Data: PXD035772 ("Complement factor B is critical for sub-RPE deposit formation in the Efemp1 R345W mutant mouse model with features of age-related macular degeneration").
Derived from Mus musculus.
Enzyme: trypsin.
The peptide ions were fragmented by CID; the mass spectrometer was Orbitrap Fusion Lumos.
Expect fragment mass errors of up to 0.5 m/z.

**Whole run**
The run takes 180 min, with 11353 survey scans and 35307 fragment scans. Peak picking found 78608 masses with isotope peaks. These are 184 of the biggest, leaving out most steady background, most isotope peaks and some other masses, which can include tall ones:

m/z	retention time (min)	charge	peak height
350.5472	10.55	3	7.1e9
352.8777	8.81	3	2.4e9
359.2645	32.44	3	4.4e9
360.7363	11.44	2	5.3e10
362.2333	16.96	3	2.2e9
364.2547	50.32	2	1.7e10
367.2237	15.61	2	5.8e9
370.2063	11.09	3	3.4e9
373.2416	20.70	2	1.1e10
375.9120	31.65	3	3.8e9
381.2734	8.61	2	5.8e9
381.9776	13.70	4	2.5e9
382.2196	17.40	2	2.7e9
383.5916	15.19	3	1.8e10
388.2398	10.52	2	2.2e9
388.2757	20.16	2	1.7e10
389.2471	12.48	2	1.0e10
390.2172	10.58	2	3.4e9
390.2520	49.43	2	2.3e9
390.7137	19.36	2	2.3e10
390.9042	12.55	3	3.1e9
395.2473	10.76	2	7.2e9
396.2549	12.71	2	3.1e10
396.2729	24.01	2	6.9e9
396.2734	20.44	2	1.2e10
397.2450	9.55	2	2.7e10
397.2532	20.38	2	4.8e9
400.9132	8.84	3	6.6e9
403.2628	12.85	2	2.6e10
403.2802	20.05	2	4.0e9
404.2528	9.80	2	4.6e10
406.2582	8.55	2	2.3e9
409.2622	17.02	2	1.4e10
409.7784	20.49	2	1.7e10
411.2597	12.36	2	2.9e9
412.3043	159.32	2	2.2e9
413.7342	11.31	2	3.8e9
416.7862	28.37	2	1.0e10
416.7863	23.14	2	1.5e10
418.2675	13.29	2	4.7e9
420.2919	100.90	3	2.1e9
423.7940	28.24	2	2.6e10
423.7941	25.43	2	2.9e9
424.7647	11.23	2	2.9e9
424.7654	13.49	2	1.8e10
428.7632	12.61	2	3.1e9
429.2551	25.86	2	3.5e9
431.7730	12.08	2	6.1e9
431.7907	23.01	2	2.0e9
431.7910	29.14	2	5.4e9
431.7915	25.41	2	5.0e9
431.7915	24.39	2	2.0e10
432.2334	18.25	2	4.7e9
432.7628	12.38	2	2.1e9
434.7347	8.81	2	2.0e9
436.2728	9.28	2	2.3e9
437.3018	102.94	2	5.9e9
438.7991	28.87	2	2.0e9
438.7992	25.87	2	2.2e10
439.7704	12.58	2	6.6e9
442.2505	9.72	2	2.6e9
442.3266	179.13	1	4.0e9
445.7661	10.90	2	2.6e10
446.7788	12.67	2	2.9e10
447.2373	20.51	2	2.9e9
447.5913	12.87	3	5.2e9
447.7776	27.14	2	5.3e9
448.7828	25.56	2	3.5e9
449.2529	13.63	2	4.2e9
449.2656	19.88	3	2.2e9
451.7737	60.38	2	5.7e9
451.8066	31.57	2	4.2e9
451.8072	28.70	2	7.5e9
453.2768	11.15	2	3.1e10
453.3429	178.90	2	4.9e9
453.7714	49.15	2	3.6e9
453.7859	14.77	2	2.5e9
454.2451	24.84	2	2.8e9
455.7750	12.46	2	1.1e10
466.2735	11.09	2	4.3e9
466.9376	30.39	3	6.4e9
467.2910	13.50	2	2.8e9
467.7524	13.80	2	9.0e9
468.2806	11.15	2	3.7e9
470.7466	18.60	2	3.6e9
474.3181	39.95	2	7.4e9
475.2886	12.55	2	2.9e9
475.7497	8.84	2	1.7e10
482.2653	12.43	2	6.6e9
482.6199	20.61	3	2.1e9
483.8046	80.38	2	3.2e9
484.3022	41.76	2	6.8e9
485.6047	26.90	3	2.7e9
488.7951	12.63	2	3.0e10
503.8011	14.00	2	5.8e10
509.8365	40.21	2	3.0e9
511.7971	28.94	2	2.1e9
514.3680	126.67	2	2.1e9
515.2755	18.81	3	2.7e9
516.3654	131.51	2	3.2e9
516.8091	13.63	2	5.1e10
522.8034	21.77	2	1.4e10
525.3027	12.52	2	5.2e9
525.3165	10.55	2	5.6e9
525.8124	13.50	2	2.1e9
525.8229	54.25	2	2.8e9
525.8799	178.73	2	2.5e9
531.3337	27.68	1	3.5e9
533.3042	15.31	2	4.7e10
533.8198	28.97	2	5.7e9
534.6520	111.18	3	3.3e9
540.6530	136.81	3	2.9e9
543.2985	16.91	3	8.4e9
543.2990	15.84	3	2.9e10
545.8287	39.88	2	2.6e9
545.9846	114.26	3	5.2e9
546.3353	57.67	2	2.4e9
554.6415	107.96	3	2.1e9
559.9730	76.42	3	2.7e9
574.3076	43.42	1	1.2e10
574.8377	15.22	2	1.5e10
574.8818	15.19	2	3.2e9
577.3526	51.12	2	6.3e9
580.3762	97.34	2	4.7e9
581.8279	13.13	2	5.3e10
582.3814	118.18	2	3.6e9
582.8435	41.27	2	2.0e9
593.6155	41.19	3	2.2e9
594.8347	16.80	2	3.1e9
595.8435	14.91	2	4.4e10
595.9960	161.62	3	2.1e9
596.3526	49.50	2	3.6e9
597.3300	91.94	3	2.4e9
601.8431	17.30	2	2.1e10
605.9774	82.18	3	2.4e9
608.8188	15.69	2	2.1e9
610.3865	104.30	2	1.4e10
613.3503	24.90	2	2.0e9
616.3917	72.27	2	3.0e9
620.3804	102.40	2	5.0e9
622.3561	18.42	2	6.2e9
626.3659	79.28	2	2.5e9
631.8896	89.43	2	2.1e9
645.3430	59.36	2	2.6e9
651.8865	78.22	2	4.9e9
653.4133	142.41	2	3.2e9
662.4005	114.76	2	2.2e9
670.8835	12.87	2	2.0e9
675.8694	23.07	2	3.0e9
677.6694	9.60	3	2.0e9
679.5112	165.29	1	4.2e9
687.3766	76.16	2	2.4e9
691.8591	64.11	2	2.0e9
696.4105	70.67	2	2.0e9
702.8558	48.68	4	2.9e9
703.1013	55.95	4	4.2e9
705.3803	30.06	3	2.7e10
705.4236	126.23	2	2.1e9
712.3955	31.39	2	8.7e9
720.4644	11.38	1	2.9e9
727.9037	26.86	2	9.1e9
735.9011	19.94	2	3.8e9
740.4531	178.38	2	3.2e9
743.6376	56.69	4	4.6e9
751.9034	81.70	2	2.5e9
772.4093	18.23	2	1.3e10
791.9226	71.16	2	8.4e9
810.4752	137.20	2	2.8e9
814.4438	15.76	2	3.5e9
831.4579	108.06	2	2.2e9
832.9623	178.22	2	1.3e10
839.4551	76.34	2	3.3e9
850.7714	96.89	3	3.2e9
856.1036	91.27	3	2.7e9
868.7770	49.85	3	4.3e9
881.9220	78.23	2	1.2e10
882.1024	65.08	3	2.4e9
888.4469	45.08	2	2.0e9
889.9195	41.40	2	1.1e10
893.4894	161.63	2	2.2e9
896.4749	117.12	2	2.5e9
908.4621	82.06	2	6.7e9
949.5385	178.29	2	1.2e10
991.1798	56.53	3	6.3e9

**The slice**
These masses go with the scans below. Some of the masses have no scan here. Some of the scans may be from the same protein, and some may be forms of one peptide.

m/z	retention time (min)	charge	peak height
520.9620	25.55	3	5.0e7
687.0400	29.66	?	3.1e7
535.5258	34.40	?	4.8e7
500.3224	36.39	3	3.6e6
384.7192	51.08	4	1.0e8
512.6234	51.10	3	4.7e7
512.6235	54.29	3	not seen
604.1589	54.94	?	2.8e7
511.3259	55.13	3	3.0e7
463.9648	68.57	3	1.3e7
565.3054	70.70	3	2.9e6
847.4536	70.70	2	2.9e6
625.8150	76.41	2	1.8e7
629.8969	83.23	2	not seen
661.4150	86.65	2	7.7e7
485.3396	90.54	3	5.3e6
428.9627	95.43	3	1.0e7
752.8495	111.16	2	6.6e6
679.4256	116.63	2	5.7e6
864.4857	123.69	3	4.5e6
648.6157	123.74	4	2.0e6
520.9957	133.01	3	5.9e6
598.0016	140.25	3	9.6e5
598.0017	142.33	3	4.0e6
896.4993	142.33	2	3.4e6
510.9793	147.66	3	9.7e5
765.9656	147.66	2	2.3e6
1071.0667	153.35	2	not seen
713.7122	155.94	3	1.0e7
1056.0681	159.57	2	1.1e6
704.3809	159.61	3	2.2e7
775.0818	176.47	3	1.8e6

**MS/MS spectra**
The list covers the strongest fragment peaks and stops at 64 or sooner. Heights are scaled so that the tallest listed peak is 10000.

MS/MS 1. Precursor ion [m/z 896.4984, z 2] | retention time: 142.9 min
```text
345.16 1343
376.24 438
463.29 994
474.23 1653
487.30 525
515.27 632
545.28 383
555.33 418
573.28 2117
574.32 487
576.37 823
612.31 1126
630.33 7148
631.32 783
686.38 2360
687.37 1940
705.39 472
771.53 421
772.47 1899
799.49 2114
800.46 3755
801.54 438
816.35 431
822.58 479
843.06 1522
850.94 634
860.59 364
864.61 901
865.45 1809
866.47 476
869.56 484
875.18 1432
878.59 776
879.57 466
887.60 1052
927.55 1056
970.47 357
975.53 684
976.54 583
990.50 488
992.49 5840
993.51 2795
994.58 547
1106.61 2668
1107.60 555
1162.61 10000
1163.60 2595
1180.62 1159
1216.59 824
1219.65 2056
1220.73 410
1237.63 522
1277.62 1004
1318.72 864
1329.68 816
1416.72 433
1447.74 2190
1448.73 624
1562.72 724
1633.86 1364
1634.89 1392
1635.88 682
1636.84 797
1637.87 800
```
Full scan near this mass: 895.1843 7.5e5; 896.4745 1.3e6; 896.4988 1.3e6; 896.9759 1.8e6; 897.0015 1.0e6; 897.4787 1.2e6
Interpretation: [TMT6plex]-DEVILQC[Carbamidomethyl]EISK[TMT6plex] 99%
Peak labels: 376.24 (y1); 463.29 (y2); 576.37 (y3); 705.39 (y4); 865.45 (y5); 993.51 (y6); 1106.61 (y7); 1219.65 (y8); 1318.72 (y9); 1447.74 (y10); 345.16 (b1); 474.23 (b2); 573.28 (b3); 686.38 (b4); 799.49 (b5); 927.55 (b6); 1216.59 (b8); 1329.68 (b9); 1416.72 (b10); 975.53 (y6-H2O); 555.33 (b3-H2O); 545.28 (a3); 771.53 (a5); 887.60 (p-H2O²⁺); 574.32 (b3 M+1); 866.47 (y5 M+1); 994.58 (y6 M+1); 1107.60 (y7 M+1); 1220.73 (y8 M+1); 1448.73 (y10 M+1)

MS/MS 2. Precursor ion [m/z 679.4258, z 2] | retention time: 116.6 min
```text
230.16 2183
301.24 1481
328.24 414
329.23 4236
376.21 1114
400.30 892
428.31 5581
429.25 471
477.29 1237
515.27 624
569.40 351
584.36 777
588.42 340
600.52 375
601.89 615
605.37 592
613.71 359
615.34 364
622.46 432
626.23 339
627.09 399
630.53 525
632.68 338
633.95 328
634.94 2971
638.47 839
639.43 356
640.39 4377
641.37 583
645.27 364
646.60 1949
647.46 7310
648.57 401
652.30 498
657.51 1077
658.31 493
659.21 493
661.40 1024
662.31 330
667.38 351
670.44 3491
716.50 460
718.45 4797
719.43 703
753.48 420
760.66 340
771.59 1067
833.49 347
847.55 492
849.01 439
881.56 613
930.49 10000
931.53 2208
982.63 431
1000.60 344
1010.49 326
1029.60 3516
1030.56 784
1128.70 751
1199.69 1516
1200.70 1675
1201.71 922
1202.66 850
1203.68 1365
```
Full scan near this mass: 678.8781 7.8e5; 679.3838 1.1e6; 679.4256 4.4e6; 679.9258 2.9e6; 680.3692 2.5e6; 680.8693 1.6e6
Interpretation: [TMT6plex]-VVPDLQTK[TMT6plex] 99%
Peak labels: 376.21 (y1); 477.29 (y2); 605.37 (y3); 718.45 (y4); 833.49 (y5); 930.49 (y6); 1029.60 (y7); 515.27 (y7²⁺); 329.23 (b1); 428.31 (b2); 640.39 (b4); 753.48 (b5); 881.56 (b6); 982.63 (b7); 588.42 (y3-NH3); 622.46 (b4-H2O); 301.24 (a1); 400.30 (a2); 670.44 (p-H2O²⁺); 429.25 (b2 M+1); 641.37 (b4 M+1); 719.43 (y4 M+1); 931.53 (y6 M+1); 1030.56 (y7 M+1)

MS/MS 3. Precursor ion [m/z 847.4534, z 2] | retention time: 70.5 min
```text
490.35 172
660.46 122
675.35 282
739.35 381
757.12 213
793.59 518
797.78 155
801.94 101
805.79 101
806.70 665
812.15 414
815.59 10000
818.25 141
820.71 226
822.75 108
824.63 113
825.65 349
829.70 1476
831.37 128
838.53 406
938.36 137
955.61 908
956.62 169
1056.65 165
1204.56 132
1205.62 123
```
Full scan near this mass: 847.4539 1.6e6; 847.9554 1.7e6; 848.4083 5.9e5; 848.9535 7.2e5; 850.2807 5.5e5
Interpretation: [TMT6plex]-TM[Oxidation]C[Carbamidomethyl]TPPTGINK[TMT6plex] 85%
Peak labels: 490.35 (y2); 660.46 (y4); 955.61 (y7); 739.35 (b4); 838.53 (p-H2O²⁺); 956.62 (y7 M+1)

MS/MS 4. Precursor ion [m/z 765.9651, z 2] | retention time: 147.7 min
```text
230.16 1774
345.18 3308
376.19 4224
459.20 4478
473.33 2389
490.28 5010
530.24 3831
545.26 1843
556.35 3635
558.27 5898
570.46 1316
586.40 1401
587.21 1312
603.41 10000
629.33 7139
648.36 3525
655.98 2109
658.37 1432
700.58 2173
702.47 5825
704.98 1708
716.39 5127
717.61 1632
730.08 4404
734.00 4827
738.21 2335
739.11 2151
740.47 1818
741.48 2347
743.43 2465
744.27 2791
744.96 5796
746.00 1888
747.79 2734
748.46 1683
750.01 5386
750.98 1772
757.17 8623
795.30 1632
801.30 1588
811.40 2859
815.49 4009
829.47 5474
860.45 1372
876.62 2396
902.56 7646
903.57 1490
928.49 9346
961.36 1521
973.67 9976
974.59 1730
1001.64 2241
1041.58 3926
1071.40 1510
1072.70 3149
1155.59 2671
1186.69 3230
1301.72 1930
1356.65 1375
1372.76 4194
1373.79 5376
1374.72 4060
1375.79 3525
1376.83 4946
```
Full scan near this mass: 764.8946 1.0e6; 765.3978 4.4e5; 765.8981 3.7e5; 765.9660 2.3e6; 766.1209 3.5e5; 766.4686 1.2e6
Interpretation: [TMT6plex]-N[Deamidated]NVASLVINK[TMT6plex] 95%
Peak labels: 376.19 (y1); 490.28 (y2); 603.41 (y3); 702.47 (y4); 815.49 (y5); 902.56 (y6); 973.67 (y7); 1072.70 (y8); 1186.69 (y9); 345.18 (b1); 459.20 (b2); 558.27 (b3); 629.33 (b4); 716.39 (b5); 829.47 (b6); 928.49 (b7); 1041.58 (b8); 1155.59 (b9); 473.33 (y2-NH3); 586.40 (y3-NH3); 811.40 (b6-H2O); 530.24 (a3); 757.17 (p-H2O²⁺); 903.57 (y6 M+1); 974.59 (y7 M+1)

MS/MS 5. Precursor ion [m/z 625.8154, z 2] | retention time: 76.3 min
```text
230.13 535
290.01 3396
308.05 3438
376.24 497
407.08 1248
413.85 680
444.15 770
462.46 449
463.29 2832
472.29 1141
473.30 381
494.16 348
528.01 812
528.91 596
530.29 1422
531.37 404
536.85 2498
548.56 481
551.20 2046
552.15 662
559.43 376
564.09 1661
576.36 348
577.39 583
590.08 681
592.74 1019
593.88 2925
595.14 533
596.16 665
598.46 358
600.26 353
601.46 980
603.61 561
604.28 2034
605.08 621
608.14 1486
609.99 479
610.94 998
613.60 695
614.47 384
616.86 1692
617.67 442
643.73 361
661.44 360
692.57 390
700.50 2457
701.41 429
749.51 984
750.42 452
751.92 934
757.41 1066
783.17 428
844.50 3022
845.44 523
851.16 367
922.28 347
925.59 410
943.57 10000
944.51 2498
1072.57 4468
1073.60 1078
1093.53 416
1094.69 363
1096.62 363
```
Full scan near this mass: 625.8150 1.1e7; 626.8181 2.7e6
Interpretation: [TMT6plex]-VSNVAGSVEC[Carbamidomethyl] 99%
Peak labels: 308.05 (y2); 407.08 (y3); 494.16 (y4); 551.20 (y5); 922.28 (y9); 530.29 (b3); 700.50 (b5); 757.41 (b6); 844.50 (b7); 943.57 (b8); 1072.57 (b9); 290.01 (y2-H2O); 604.28 (y6-H2O); 925.59 (b8-H2O); 601.46 (a4); 616.86 (p-H2O²⁺); 531.37 (b3 M+1); 552.15 (y5 M+1); 701.41 (b5 M+1); 845.44 (b7 M+1); 944.51 (b8 M+1); 1073.60 (b9 M+1)

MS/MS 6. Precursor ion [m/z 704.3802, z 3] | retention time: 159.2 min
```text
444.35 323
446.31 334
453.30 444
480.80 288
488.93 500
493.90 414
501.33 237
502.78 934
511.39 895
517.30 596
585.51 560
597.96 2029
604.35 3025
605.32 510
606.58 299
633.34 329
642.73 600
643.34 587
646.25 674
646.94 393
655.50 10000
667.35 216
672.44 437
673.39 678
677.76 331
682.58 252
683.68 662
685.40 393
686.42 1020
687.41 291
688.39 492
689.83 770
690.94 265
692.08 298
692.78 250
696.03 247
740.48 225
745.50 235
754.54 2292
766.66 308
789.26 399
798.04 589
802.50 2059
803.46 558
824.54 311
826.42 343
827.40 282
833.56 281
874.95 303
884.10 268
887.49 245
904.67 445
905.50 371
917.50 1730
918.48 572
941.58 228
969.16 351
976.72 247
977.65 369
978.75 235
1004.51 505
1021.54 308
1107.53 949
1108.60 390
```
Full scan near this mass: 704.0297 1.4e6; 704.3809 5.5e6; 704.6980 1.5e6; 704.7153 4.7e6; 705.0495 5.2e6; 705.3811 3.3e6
Interpretation: [TMT6plex]-RDTTTTVW[Trp->Kynurenin]DVVSATVAR 90%
Peak labels: 446.31 (y4); 517.30 (y5); 604.35 (y6); 802.50 (y8); 917.50 (y9); 1107.53 (y10); 501.33 (b2); 1004.51 (b7); 502.78 (b7²⁺); 597.96 (b8²⁺); 655.50 (b9²⁺); 754.54 (b11²⁺); 887.49 (b6-H2O); 686.42 (y7-NH3 or b4-NH3); 605.32 (y6 M+1); 803.46 (y8 M+1); 918.48 (y9 M+1); 1108.60 (y10 M+1)

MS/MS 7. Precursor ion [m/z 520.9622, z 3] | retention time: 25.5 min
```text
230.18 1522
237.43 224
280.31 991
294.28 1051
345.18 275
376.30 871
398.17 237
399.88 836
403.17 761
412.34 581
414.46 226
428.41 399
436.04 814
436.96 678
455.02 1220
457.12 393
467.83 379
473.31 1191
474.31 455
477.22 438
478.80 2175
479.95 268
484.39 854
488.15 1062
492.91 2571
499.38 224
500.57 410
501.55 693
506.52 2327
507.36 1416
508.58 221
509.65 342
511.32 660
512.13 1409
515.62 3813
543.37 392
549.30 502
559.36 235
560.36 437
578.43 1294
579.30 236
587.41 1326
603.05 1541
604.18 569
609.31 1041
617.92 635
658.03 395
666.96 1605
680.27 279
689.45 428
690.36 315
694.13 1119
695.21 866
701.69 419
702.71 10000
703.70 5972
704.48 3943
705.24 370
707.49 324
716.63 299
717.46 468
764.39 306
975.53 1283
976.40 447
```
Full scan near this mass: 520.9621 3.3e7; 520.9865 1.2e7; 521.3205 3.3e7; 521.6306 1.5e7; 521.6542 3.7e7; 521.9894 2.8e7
Interpretation: [TMT6plex]-DGSNIRESPK[TMT6plex] 99%
Peak labels: 376.30 (y1); 473.31 (y2); 560.36 (y3); 689.45 (y4); 609.31 (y9²⁺); 345.18 (b1); 474.31 (y2 M+1)

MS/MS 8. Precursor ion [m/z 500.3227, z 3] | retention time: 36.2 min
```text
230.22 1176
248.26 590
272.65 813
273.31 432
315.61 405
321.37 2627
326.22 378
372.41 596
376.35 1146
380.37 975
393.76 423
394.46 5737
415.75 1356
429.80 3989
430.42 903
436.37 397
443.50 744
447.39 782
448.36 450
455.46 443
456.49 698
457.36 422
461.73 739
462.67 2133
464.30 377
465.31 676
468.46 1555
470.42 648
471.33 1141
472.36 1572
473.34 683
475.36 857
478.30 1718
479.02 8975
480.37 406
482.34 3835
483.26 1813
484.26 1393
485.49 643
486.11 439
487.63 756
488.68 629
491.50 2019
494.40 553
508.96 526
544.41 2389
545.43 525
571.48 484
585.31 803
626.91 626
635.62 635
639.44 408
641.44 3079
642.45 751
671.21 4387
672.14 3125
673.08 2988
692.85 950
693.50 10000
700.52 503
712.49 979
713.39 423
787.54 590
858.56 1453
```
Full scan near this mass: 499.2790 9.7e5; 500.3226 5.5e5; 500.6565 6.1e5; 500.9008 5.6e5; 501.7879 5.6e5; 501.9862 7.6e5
Interpretation: [TMT6plex]-K[TMT6plex]AEAPPAK[TMT6plex] 99%
Peak labels: 376.35 (y1); 447.39 (y2); 544.41 (y3); 272.65 (y3²⁺); 641.44 (y4); 321.37 (y4²⁺); 712.49 (y5); 787.54 (b3); 394.46 (b3²⁺); 858.56 (b4); 429.80 (b4²⁺); 478.30 (b5²⁺); 545.43 (y3 M+1); 642.45 (y4 M+1); 713.39 (y5 M+1)

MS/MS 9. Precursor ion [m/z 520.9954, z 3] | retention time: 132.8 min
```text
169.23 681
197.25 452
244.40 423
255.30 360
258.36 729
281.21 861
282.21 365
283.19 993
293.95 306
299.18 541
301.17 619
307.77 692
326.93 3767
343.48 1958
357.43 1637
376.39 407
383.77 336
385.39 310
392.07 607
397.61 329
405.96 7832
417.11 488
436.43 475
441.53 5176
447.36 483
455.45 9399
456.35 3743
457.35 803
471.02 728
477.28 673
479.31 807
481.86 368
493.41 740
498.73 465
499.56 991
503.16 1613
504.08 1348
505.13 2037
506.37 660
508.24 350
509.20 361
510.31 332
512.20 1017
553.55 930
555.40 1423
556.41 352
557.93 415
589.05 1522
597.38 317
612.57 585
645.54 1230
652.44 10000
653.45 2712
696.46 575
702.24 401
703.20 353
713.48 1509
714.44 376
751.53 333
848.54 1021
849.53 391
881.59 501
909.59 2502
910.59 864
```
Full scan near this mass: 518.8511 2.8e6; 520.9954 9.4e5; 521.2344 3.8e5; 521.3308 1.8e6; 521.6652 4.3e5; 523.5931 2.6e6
Interpretation: [TMT6plex]-REVVPVPVALPR 99%
Peak labels: 385.39 (y3); 456.35 (y4); 555.40 (y5); 652.44 (y6); 326.93 (y6²⁺); 751.53 (y7); 376.39 (y7²⁺); 848.54 (y8); 713.48 (b4); 357.43 (b4²⁺); 405.96 (b5²⁺); 909.59 (b6); 455.45 (b6²⁺); 553.55 (b8²⁺); 589.05 (b9²⁺); 645.54 (b10²⁺); 597.38 (b3-NH3); 696.46 (b4-NH3); 457.35 (y4 M+1); 556.41 (y5 M+1); 653.45 (y6 M+1); 714.44 (b4 M+1); 849.53 (y8 M+1); 910.59 (b6 M+1)

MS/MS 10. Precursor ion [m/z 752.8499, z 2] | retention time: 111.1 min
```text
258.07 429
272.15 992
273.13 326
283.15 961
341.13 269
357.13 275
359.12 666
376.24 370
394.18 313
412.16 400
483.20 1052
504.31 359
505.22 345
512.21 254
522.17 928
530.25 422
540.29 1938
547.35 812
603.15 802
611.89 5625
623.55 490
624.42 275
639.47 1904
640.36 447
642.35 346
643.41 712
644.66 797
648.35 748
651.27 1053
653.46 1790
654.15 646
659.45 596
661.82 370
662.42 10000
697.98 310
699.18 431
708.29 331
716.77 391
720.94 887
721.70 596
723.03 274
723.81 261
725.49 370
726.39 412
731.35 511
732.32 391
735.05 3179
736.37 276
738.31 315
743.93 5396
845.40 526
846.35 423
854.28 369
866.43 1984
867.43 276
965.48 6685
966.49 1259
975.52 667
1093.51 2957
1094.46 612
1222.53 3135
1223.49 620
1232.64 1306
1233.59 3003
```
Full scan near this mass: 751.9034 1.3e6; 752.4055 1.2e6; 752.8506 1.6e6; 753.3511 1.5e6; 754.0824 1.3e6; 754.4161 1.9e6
Interpretation: [TMT6plex]-C[Carbamidomethyl]NFTNVQETY 99%
Peak labels: 283.15 (y2); 412.16 (y3); 540.29 (y4); 639.47 (y5); 504.31 (b2); 651.27 (b3); 866.43 (b5); 965.48 (b6); 1093.51 (b7); 1222.53 (b8); 394.18 (y3-H2O); 522.17 (y4-H2O); 736.37 (y6-NH3); 743.93 (p-H2O²⁺); 640.36 (y5 M+1); 867.43 (b5 M+1); 966.49 (b6 M+1); 1094.46 (b7 M+1); 1223.49 (b8 M+1)

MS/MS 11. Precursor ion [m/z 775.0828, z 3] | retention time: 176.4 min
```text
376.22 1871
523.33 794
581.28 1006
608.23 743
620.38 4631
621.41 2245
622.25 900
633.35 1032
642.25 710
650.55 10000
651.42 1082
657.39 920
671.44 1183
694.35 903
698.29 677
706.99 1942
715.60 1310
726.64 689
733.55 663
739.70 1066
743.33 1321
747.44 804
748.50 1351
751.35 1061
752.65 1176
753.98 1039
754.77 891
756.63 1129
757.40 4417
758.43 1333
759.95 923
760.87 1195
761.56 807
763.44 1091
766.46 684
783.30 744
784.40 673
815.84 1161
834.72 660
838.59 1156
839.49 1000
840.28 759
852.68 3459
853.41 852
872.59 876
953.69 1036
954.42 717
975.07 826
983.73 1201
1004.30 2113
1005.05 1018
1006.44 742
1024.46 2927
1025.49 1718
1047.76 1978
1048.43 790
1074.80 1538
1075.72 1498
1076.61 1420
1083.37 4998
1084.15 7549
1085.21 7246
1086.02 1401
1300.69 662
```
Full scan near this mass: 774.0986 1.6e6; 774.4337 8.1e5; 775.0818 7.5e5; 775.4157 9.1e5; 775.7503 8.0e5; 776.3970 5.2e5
Interpretation: none found

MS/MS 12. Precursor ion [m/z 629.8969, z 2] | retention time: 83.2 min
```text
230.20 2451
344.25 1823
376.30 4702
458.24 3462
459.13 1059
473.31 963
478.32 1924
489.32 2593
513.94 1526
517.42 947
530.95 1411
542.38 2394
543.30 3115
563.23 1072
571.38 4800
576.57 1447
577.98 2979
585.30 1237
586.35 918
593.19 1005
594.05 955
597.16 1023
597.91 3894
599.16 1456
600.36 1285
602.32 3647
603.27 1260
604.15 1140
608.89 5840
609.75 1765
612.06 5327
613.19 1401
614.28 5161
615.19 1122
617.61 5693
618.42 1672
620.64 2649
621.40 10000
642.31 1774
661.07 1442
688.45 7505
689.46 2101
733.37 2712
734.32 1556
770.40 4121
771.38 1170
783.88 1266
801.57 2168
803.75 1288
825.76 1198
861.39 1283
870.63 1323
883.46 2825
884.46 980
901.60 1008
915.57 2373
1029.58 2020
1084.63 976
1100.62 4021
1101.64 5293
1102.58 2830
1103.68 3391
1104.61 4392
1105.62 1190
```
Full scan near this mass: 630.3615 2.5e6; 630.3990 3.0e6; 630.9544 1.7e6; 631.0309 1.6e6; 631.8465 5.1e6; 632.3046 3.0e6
Interpretation: [TMT6plex]-NNIAQLK[TMT6plex] 99%
Peak labels: 376.30 (y1); 489.32 (y2); 617.61 (y3); 688.45 (y4); 801.57 (y5); 915.57 (y6); 344.25 (b1); 458.24 (b2); 571.38 (b3); 642.31 (b4); 770.40 (b5); 883.46 (b6); 543.30 (a3); 459.13 (b2 M+1); 618.42 (y3 M+1); 689.46 (y4 M+1); 771.38 (b5 M+1); 884.46 (b6 M+1)

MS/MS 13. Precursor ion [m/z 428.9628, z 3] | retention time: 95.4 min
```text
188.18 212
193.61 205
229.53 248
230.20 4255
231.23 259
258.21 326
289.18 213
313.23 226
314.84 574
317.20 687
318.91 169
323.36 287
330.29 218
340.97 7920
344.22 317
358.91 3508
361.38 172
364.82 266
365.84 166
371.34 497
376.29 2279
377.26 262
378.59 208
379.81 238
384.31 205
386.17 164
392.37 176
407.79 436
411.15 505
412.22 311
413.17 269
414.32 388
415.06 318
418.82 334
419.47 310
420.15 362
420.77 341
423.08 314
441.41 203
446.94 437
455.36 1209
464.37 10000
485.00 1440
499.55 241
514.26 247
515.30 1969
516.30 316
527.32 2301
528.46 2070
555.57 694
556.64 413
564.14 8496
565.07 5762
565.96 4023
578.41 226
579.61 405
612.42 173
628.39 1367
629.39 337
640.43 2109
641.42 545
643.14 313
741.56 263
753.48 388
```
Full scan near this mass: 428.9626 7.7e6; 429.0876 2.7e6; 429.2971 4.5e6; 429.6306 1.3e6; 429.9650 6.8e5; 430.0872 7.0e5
Interpretation: [TMT6plex]-SPLLIRK[TMT6plex] 99%
Peak labels: 376.29 (y1); 485.00 (y6²⁺); 317.20 (b1); 414.32 (b2); 527.32 (b3); 640.43 (b4); 753.48 (b5); 455.36 (b6²⁺); 515.30 (y2-NH3); 628.39 (y3-NH3); 289.18 (a1); 516.30 (y2-NH3 M+1); 629.39 (y3-NH3 M+1); 641.42 (b4 M+1)

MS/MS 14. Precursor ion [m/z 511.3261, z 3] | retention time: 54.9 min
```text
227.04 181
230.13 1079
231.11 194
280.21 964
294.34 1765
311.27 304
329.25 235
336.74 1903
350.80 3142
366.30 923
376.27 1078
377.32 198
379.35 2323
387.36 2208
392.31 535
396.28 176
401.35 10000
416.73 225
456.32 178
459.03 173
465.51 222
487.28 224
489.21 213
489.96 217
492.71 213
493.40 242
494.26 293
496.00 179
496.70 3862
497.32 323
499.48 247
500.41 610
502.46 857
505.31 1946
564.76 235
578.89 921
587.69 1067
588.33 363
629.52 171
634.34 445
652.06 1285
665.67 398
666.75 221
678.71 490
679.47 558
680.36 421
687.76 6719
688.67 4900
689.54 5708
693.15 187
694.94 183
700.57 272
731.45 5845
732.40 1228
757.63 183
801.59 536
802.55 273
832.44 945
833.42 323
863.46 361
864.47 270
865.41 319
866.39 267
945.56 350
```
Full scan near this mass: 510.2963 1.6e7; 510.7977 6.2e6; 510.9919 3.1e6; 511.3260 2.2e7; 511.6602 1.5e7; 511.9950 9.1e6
Interpretation: [TMT6plex]-K[TMT6plex]ITPEEK[TMT6plex] 99%
Peak labels: 376.27 (y1); 505.31 (y2); 634.34 (y3); 731.45 (y4); 366.30 (y4²⁺); 832.44 (y5); 416.73 (y5²⁺); 945.56 (y6); 294.34 (b1²⁺); 700.57 (b2); 350.80 (b2²⁺); 801.59 (b3); 401.35 (b3²⁺); 578.89 (b6²⁺); 487.28 (y2-H2O); 377.32 (y1 M+1); 732.40 (y4 M+1); 802.55 (b3 M+1); 833.42 (y5 M+1)

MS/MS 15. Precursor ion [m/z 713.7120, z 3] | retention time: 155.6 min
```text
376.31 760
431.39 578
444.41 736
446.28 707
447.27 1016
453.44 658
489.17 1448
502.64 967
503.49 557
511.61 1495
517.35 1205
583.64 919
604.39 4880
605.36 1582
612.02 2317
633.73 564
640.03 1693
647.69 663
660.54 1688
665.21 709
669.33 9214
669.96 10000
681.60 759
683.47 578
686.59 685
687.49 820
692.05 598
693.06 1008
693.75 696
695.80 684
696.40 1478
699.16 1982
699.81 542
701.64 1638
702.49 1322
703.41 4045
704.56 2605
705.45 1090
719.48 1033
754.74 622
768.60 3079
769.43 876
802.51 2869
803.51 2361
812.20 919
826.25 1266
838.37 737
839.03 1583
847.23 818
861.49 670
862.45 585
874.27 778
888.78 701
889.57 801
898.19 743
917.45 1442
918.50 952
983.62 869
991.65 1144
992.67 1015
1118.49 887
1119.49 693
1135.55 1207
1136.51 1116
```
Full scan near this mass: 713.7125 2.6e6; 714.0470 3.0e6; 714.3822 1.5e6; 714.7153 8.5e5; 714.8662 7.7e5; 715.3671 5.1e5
Relative to scan 6, the neutral mass is about 28.00 Da heavier. Recurring here: that scan's y4, y5, y6, y8 and y9. Shifted by that mass, divided by the ion's charge: scan 6's b8²⁺ to 612.02, b9²⁺ to 669.33, b11²⁺ to 768.60, y10 to 1135.55.
Interpretation: [TMT6plex]-RDTTTTVW[Dioxidation]DVVSATVAR 90%
Peak labels: 446.28 (y4); 517.35 (y5); 604.39 (y6); 802.51 (y8); 917.45 (y9); 1135.55 (y10); 453.44 (b6²⁺); 612.02 (b8²⁺); 669.33 (b9²⁺); 768.60 (b11²⁺); 812.20 (b12²⁺); 898.19 (b14²⁺); 660.54 (b9-H2O²⁺); 703.41 (y7 or b4); 605.36 (y6 M+1); 918.50 (y9 M+1)

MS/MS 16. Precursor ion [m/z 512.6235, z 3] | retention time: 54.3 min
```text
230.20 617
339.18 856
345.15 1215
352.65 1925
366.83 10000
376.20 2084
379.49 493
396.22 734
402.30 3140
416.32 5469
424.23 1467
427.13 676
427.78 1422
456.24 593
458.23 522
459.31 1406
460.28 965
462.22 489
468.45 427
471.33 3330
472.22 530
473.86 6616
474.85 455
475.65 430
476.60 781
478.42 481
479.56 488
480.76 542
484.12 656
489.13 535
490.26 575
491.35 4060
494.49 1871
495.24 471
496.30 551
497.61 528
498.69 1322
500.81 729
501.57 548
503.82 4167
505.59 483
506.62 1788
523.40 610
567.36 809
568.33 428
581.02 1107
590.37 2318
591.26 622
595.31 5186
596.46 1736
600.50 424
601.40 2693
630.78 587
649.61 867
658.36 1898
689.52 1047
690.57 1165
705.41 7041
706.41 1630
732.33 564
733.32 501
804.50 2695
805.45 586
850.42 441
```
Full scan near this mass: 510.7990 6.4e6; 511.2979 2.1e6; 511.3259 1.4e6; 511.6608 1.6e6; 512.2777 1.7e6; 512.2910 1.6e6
Interpretation: [TMT6plex]-DLHHVDVDK[TMT6plex] 99%
Peak labels: 376.20 (y1); 491.35 (y2); 590.37 (y3); 705.41 (y4); 804.50 (y5); 471.33 (y6²⁺); 345.15 (b1); 458.23 (b2); 595.31 (b3); 732.33 (b4); 366.83 (b4²⁺); 416.32 (b5²⁺); 473.86 (b6²⁺); 523.40 (b7²⁺); 581.02 (b8²⁺); 567.36 (a3); 506.62 (p-H2O³⁺); 591.26 (y3 M+1); 706.41 (y4 M+1); 805.45 (y5 M+1)

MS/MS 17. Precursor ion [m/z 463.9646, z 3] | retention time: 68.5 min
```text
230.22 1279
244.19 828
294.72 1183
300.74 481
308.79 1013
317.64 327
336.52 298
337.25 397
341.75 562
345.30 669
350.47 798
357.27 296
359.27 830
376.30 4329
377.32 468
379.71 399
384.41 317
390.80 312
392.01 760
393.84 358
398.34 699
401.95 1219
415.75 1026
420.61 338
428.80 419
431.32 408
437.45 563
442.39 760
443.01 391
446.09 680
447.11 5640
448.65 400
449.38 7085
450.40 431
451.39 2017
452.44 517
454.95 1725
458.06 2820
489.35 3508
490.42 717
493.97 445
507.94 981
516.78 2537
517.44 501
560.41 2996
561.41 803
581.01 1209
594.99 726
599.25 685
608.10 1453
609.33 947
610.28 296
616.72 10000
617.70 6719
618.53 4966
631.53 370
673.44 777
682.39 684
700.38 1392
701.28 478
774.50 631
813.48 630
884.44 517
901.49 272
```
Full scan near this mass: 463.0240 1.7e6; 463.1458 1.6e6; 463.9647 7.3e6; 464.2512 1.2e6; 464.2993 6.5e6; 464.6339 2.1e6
Interpretation: [TMT6plex]-TRETLALK[TMT6plex] 99%
Peak labels: 376.30 (y1); 489.35 (y2); 560.41 (y3); 673.44 (y4); 337.25 (y4²⁺); 774.50 (y5); 244.19 (b2²⁺); 308.79 (b3²⁺); 415.75 (b5²⁺); 901.49 (b6); 451.39 (b6²⁺); 507.94 (b7²⁺); 359.27 (b4²⁺ or y1-NH3); 458.06 (p-H2O³⁺); 377.32 (y1 M+1); 490.42 (y2 M+1); 561.41 (y3 M+1)

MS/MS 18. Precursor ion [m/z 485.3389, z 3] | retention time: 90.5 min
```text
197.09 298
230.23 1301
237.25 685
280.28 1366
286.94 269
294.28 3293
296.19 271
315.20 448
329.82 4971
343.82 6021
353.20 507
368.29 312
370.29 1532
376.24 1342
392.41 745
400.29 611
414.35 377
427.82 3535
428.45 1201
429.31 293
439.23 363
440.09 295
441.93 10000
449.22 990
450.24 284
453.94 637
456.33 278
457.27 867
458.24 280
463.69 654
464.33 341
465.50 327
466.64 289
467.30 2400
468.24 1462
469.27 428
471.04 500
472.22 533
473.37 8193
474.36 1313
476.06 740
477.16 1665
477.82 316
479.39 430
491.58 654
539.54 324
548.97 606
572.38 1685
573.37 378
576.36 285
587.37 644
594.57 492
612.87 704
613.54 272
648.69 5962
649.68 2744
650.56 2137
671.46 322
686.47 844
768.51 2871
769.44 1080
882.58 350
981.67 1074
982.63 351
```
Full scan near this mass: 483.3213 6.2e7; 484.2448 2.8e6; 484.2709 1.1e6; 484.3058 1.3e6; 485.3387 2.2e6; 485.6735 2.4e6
Interpretation: [TMT6plex]-K[TMT6plex]VPVVPK[TMT6plex] 99%
Peak labels: 376.24 (y1); 473.37 (y2); 572.38 (y3); 671.46 (y4); 768.51 (y5); 587.37 (b1); 294.28 (b1²⁺); 686.47 (b2); 343.82 (b2²⁺); 882.58 (b4); 441.93 (b4²⁺); 981.67 (b5); 456.33 (y2-NH3); 474.36 (y2 M+1); 573.37 (y3 M+1); 769.44 (y5 M+1); 982.63 (b5 M+1)

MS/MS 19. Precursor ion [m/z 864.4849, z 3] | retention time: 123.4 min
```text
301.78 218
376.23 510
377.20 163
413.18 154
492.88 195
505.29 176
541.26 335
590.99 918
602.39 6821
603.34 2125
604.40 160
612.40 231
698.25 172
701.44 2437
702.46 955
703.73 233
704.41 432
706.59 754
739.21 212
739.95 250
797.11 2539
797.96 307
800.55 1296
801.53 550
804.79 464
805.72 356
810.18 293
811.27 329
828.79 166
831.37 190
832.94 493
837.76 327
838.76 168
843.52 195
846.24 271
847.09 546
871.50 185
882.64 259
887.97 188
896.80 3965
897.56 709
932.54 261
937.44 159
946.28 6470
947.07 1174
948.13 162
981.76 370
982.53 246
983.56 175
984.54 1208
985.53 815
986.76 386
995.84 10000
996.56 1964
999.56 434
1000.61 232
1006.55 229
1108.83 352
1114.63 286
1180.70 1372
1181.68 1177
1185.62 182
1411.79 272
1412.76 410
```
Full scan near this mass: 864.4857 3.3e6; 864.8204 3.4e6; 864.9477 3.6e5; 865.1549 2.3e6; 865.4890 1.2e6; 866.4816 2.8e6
Interpretation: [TMT6plex]-RPEATTVPVPEADQAVVPEK[TMT6plex] 99%
Peak labels: 376.23 (y1); 505.29 (y2); 602.39 (y3); 301.78 (y3²⁺); 701.44 (y4); 800.55 (y5); 871.50 (y6); 999.56 (y7); 1114.63 (y8); 1411.79 (y11); 706.59 (y11²⁺); 612.40 (b3); 984.54 (b7); 541.26 (b8²⁺); 1180.70 (b9); 590.99 (b9²⁺); 797.11 (b13²⁺); 896.80 (b15²⁺); 946.28 (b16²⁺); 995.84 (b17²⁺); 1108.83 (b19²⁺); 377.20 (y1 M+1); 603.34 (y3 M+1); 702.46 (y4 M+1); 801.53 (y5 M+1); 985.53 (b7 M+1); 1000.61 (y7 M+1); 1181.68 (b9 M+1)

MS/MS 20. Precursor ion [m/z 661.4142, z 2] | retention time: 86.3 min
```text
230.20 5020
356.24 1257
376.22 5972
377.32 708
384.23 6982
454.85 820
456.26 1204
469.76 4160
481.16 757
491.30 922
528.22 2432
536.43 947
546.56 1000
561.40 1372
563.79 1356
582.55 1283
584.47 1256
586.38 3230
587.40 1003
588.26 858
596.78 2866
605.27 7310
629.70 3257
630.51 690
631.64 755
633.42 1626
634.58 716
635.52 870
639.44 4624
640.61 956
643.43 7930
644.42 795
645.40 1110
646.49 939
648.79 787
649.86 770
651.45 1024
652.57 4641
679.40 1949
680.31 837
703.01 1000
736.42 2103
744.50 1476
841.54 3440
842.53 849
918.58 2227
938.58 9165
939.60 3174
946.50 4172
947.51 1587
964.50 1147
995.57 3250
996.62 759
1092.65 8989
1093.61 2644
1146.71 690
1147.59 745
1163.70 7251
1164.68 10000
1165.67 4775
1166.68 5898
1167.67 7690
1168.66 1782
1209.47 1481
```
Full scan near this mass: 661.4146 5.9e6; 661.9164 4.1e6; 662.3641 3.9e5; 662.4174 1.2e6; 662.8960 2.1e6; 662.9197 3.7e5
Interpretation: [TMT6plex]-PGPPTGPIK[TMT6plex] 99%
Peak labels: 376.22 (y1); 586.38 (y3); 643.43 (y4); 744.50 (y5); 841.54 (y6); 938.58 (y7); 469.76 (y7²⁺); 995.57 (y8); 384.23 (b2); 481.16 (b3); 679.40 (b5); 736.42 (b6); 946.50 (b8); 356.24 (a2); 918.58 (a8); 652.57 (p-H2O²⁺); 377.32 (y1 M+1); 587.40 (y3 M+1); 644.42 (y4 M+1); 680.31 (b5 M+1); 842.53 (y6 M+1); 939.60 (y7 M+1); 947.51 (b8 M+1); 996.62 (y8 M+1)

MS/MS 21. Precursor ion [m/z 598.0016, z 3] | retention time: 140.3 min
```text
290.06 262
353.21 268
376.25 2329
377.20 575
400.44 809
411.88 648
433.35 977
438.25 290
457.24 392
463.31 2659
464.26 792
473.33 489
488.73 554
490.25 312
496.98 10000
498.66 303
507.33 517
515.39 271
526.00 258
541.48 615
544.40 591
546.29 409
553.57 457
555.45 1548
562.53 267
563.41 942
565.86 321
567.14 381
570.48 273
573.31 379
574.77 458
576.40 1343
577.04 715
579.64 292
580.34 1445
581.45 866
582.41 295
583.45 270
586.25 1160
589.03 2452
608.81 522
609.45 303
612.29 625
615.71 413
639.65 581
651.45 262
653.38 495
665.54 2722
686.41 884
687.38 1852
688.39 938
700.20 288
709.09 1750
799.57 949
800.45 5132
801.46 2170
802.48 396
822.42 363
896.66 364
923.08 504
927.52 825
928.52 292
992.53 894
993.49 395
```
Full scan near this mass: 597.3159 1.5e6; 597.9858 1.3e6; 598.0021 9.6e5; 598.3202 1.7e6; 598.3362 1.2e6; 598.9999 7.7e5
The same neutral mass as scan 1, in a different charge state, but 3 min earlier. Recurring here: scan 1's b3, b4, b5, b6, y1, y2 and y3.
Interpretation: [TMT6plex]-DEVILQC[Carbamidomethyl]EISK[TMT6plex] 99%
Peak labels: 376.25 (y1); 463.31 (y2); 576.40 (y3); 433.35 (y5²⁺); 496.98 (y6²⁺); 573.31 (b3); 686.41 (b4); 799.57 (b5); 400.44 (b5²⁺); 927.52 (b6); 608.81 (b8²⁺); 665.54 (b9²⁺); 709.09 (b10²⁺); 687.38 (y4-H2O); 377.20 (y1 M+1); 928.52 (b6 M+1)

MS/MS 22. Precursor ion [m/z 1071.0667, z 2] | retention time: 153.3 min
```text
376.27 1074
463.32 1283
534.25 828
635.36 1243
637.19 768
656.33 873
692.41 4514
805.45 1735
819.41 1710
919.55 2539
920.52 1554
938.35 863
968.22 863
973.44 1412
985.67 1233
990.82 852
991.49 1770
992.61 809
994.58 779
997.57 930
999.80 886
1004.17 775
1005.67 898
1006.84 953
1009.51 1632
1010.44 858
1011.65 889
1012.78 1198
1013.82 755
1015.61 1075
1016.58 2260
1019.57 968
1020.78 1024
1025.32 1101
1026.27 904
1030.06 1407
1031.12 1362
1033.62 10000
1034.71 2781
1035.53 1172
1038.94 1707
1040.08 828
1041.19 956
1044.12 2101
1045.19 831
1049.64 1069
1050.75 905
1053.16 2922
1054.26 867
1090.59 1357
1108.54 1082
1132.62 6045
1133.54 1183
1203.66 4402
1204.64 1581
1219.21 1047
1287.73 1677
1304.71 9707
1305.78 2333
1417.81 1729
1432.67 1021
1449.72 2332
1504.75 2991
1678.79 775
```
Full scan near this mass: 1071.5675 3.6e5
Interpretation: SDTGLYSITAVNNLGTASK[TMT6plex] 99%
Peak labels: 376.27 (y1); 463.32 (y2); 534.25 (y3); 635.36 (y4); 692.41 (y5); 805.45 (y6); 919.55 (y7); 1033.62 (y8); 1132.62 (y9); 1203.66 (y10); 1304.71 (y11); 1417.81 (y12); 1504.75 (y13); 637.19 (b6); 938.35 (b9); 1009.51 (b10); 1108.54 (b11); 1449.72 (b14); 1678.79 (b17); 1015.61 (y8-H2O); 1016.58 (y8-NH3); 1287.73 (y11-NH3); 819.41 (b8-H2O); 991.49 (b10-H2O); 1090.59 (b11-H2O); 1432.67 (b14-NH3); 920.52 (y7 M+1); 992.61 (b10-H2O M+1); 1010.44 (b10 M+1); 1034.71 (y8 M+1); 1133.54 (y9 M+1); 1204.64 (y10 M+1); 1305.78 (y11 M+1)

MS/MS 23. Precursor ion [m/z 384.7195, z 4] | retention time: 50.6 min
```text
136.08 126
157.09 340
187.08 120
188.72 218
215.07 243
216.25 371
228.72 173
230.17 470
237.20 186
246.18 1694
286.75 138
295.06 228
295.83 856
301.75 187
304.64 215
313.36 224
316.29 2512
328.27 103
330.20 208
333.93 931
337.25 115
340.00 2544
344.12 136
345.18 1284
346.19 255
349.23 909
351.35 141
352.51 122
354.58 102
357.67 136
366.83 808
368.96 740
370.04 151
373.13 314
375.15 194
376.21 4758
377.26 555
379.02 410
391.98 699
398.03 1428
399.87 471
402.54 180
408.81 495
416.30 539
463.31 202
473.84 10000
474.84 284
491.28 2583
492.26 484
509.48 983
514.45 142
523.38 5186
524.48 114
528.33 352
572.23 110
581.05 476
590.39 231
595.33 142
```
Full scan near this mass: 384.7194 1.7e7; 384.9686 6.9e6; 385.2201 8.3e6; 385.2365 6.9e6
The same neutral mass as scan 16, at another charge, but 4 min earlier. Shared peaks include scan 16's b1, b4²⁺, b5²⁺, b6²⁺, b7²⁺, y1, y2 and y3.
Interpretation: [TMT6plex]-DLHHVDVDK[TMT6plex] 99%
Peak labels: 376.21 (y1); 491.28 (y2); 246.18 (y2²⁺); 590.39 (y3); 295.83 (y3²⁺); 398.03 (y8³⁺); 345.18 (b1); 366.83 (b4²⁺); 416.30 (b5²⁺); 473.84 (b6²⁺); 316.29 (b6³⁺); 523.38 (b7²⁺); 349.23 (b7³⁺); 377.26 (y1 M+1); 492.26 (y2 M+1)

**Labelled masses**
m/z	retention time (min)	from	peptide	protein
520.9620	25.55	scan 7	[TMT6plex]-DGSNIRESPK[TMT6plex]	Ttn
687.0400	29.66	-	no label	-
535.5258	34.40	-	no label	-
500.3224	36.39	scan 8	[TMT6plex]-K[TMT6plex]AEAPPAK[TMT6plex]	Ttn
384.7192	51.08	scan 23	[TMT6plex]-DLHHVDVDK[TMT6plex]	Ttn
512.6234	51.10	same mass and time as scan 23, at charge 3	[TMT6plex]-DLHHVDVDK[TMT6plex]	Ttn
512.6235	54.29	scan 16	[TMT6plex]-DLHHVDVDK[TMT6plex]	Ttn
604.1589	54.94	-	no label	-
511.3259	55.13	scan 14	[TMT6plex]-K[TMT6plex]ITPEEK[TMT6plex]	Ttn
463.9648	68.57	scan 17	[TMT6plex]-TRETLALK[TMT6plex]	Ttn
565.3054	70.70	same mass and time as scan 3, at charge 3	[TMT6plex]-TM[Oxidation]C[Carbamidomethyl]TPPTGINK[TMT6plex]	Ttn
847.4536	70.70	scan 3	[TMT6plex]-TM[Oxidation]C[Carbamidomethyl]TPPTGINK[TMT6plex]	Ttn
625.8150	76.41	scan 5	[TMT6plex]-VSNVAGSVEC[Carbamidomethyl]	Ttn
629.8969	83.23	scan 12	[TMT6plex]-NNIAQLK[TMT6plex]	Ttn
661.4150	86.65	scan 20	[TMT6plex]-PGPPTGPIK[TMT6plex]	Ttn
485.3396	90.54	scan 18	[TMT6plex]-K[TMT6plex]VPVVPK[TMT6plex]	Ttn
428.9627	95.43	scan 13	[TMT6plex]-SPLLIRK[TMT6plex]	Ttn
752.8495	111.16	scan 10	[TMT6plex]-C[Carbamidomethyl]NFTNVQETY	Ttn
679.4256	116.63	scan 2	[TMT6plex]-VVPDLQTK[TMT6plex]	Ttn
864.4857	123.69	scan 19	[TMT6plex]-RPEATTVPVPEADQAVVPEK[TMT6plex]	Ttn
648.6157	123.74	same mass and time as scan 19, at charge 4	[TMT6plex]-RPEATTVPVPEADQAVVPEK[TMT6plex]	Ttn
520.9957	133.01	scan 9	[TMT6plex]-REVVPVPVALPR	Ttn
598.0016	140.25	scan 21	[TMT6plex]-DEVILQC[Carbamidomethyl]EISK[TMT6plex]	Ttn
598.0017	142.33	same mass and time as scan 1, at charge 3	[TMT6plex]-DEVILQC[Carbamidomethyl]EISK[TMT6plex]	Ttn
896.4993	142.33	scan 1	[TMT6plex]-DEVILQC[Carbamidomethyl]EISK[TMT6plex]	Ttn
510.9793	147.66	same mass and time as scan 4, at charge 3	[TMT6plex]-N[Deamidated]NVASLVINK[TMT6plex]	Ttn
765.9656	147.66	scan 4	[TMT6plex]-N[Deamidated]NVASLVINK[TMT6plex]	Ttn
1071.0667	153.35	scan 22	SDTGLYSITAVNNLGTASK[TMT6plex]	Ttn
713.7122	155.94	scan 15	[TMT6plex]-RDTTTTVW[Dioxidation]DVVSATVAR	Ttn
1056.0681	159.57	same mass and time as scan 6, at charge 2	[TMT6plex]-RDTTTTVW[Trp->Kynurenin]DVVSATVAR	Ttn
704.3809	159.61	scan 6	[TMT6plex]-RDTTTTVW[Trp->Kynurenin]DVVSATVAR	Ttn
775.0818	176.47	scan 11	no label	-

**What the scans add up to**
- Scans 1, 2, 3, 4, 5, 6, 7, 8, 9, 10, 12, 13, 14, 15, 16, 17, 18, 19, 20, 21, 22 and 23: 19 peptides of Titin (Ttn, A2ASS6). These scans cover residues 322-328, 4957-4963, 5168-5177, 7960-7969, 10853-10859, 10996-11007, 11222-11229, 11436-11442, 11530-11537, 12123-12142, 12943-12952, 13822-13832, 17978-17996, 19204-19212, 22523-22530, 22948-22956, 24674-24684, 25152-25168 and 27523-27532 of its 35213 residues.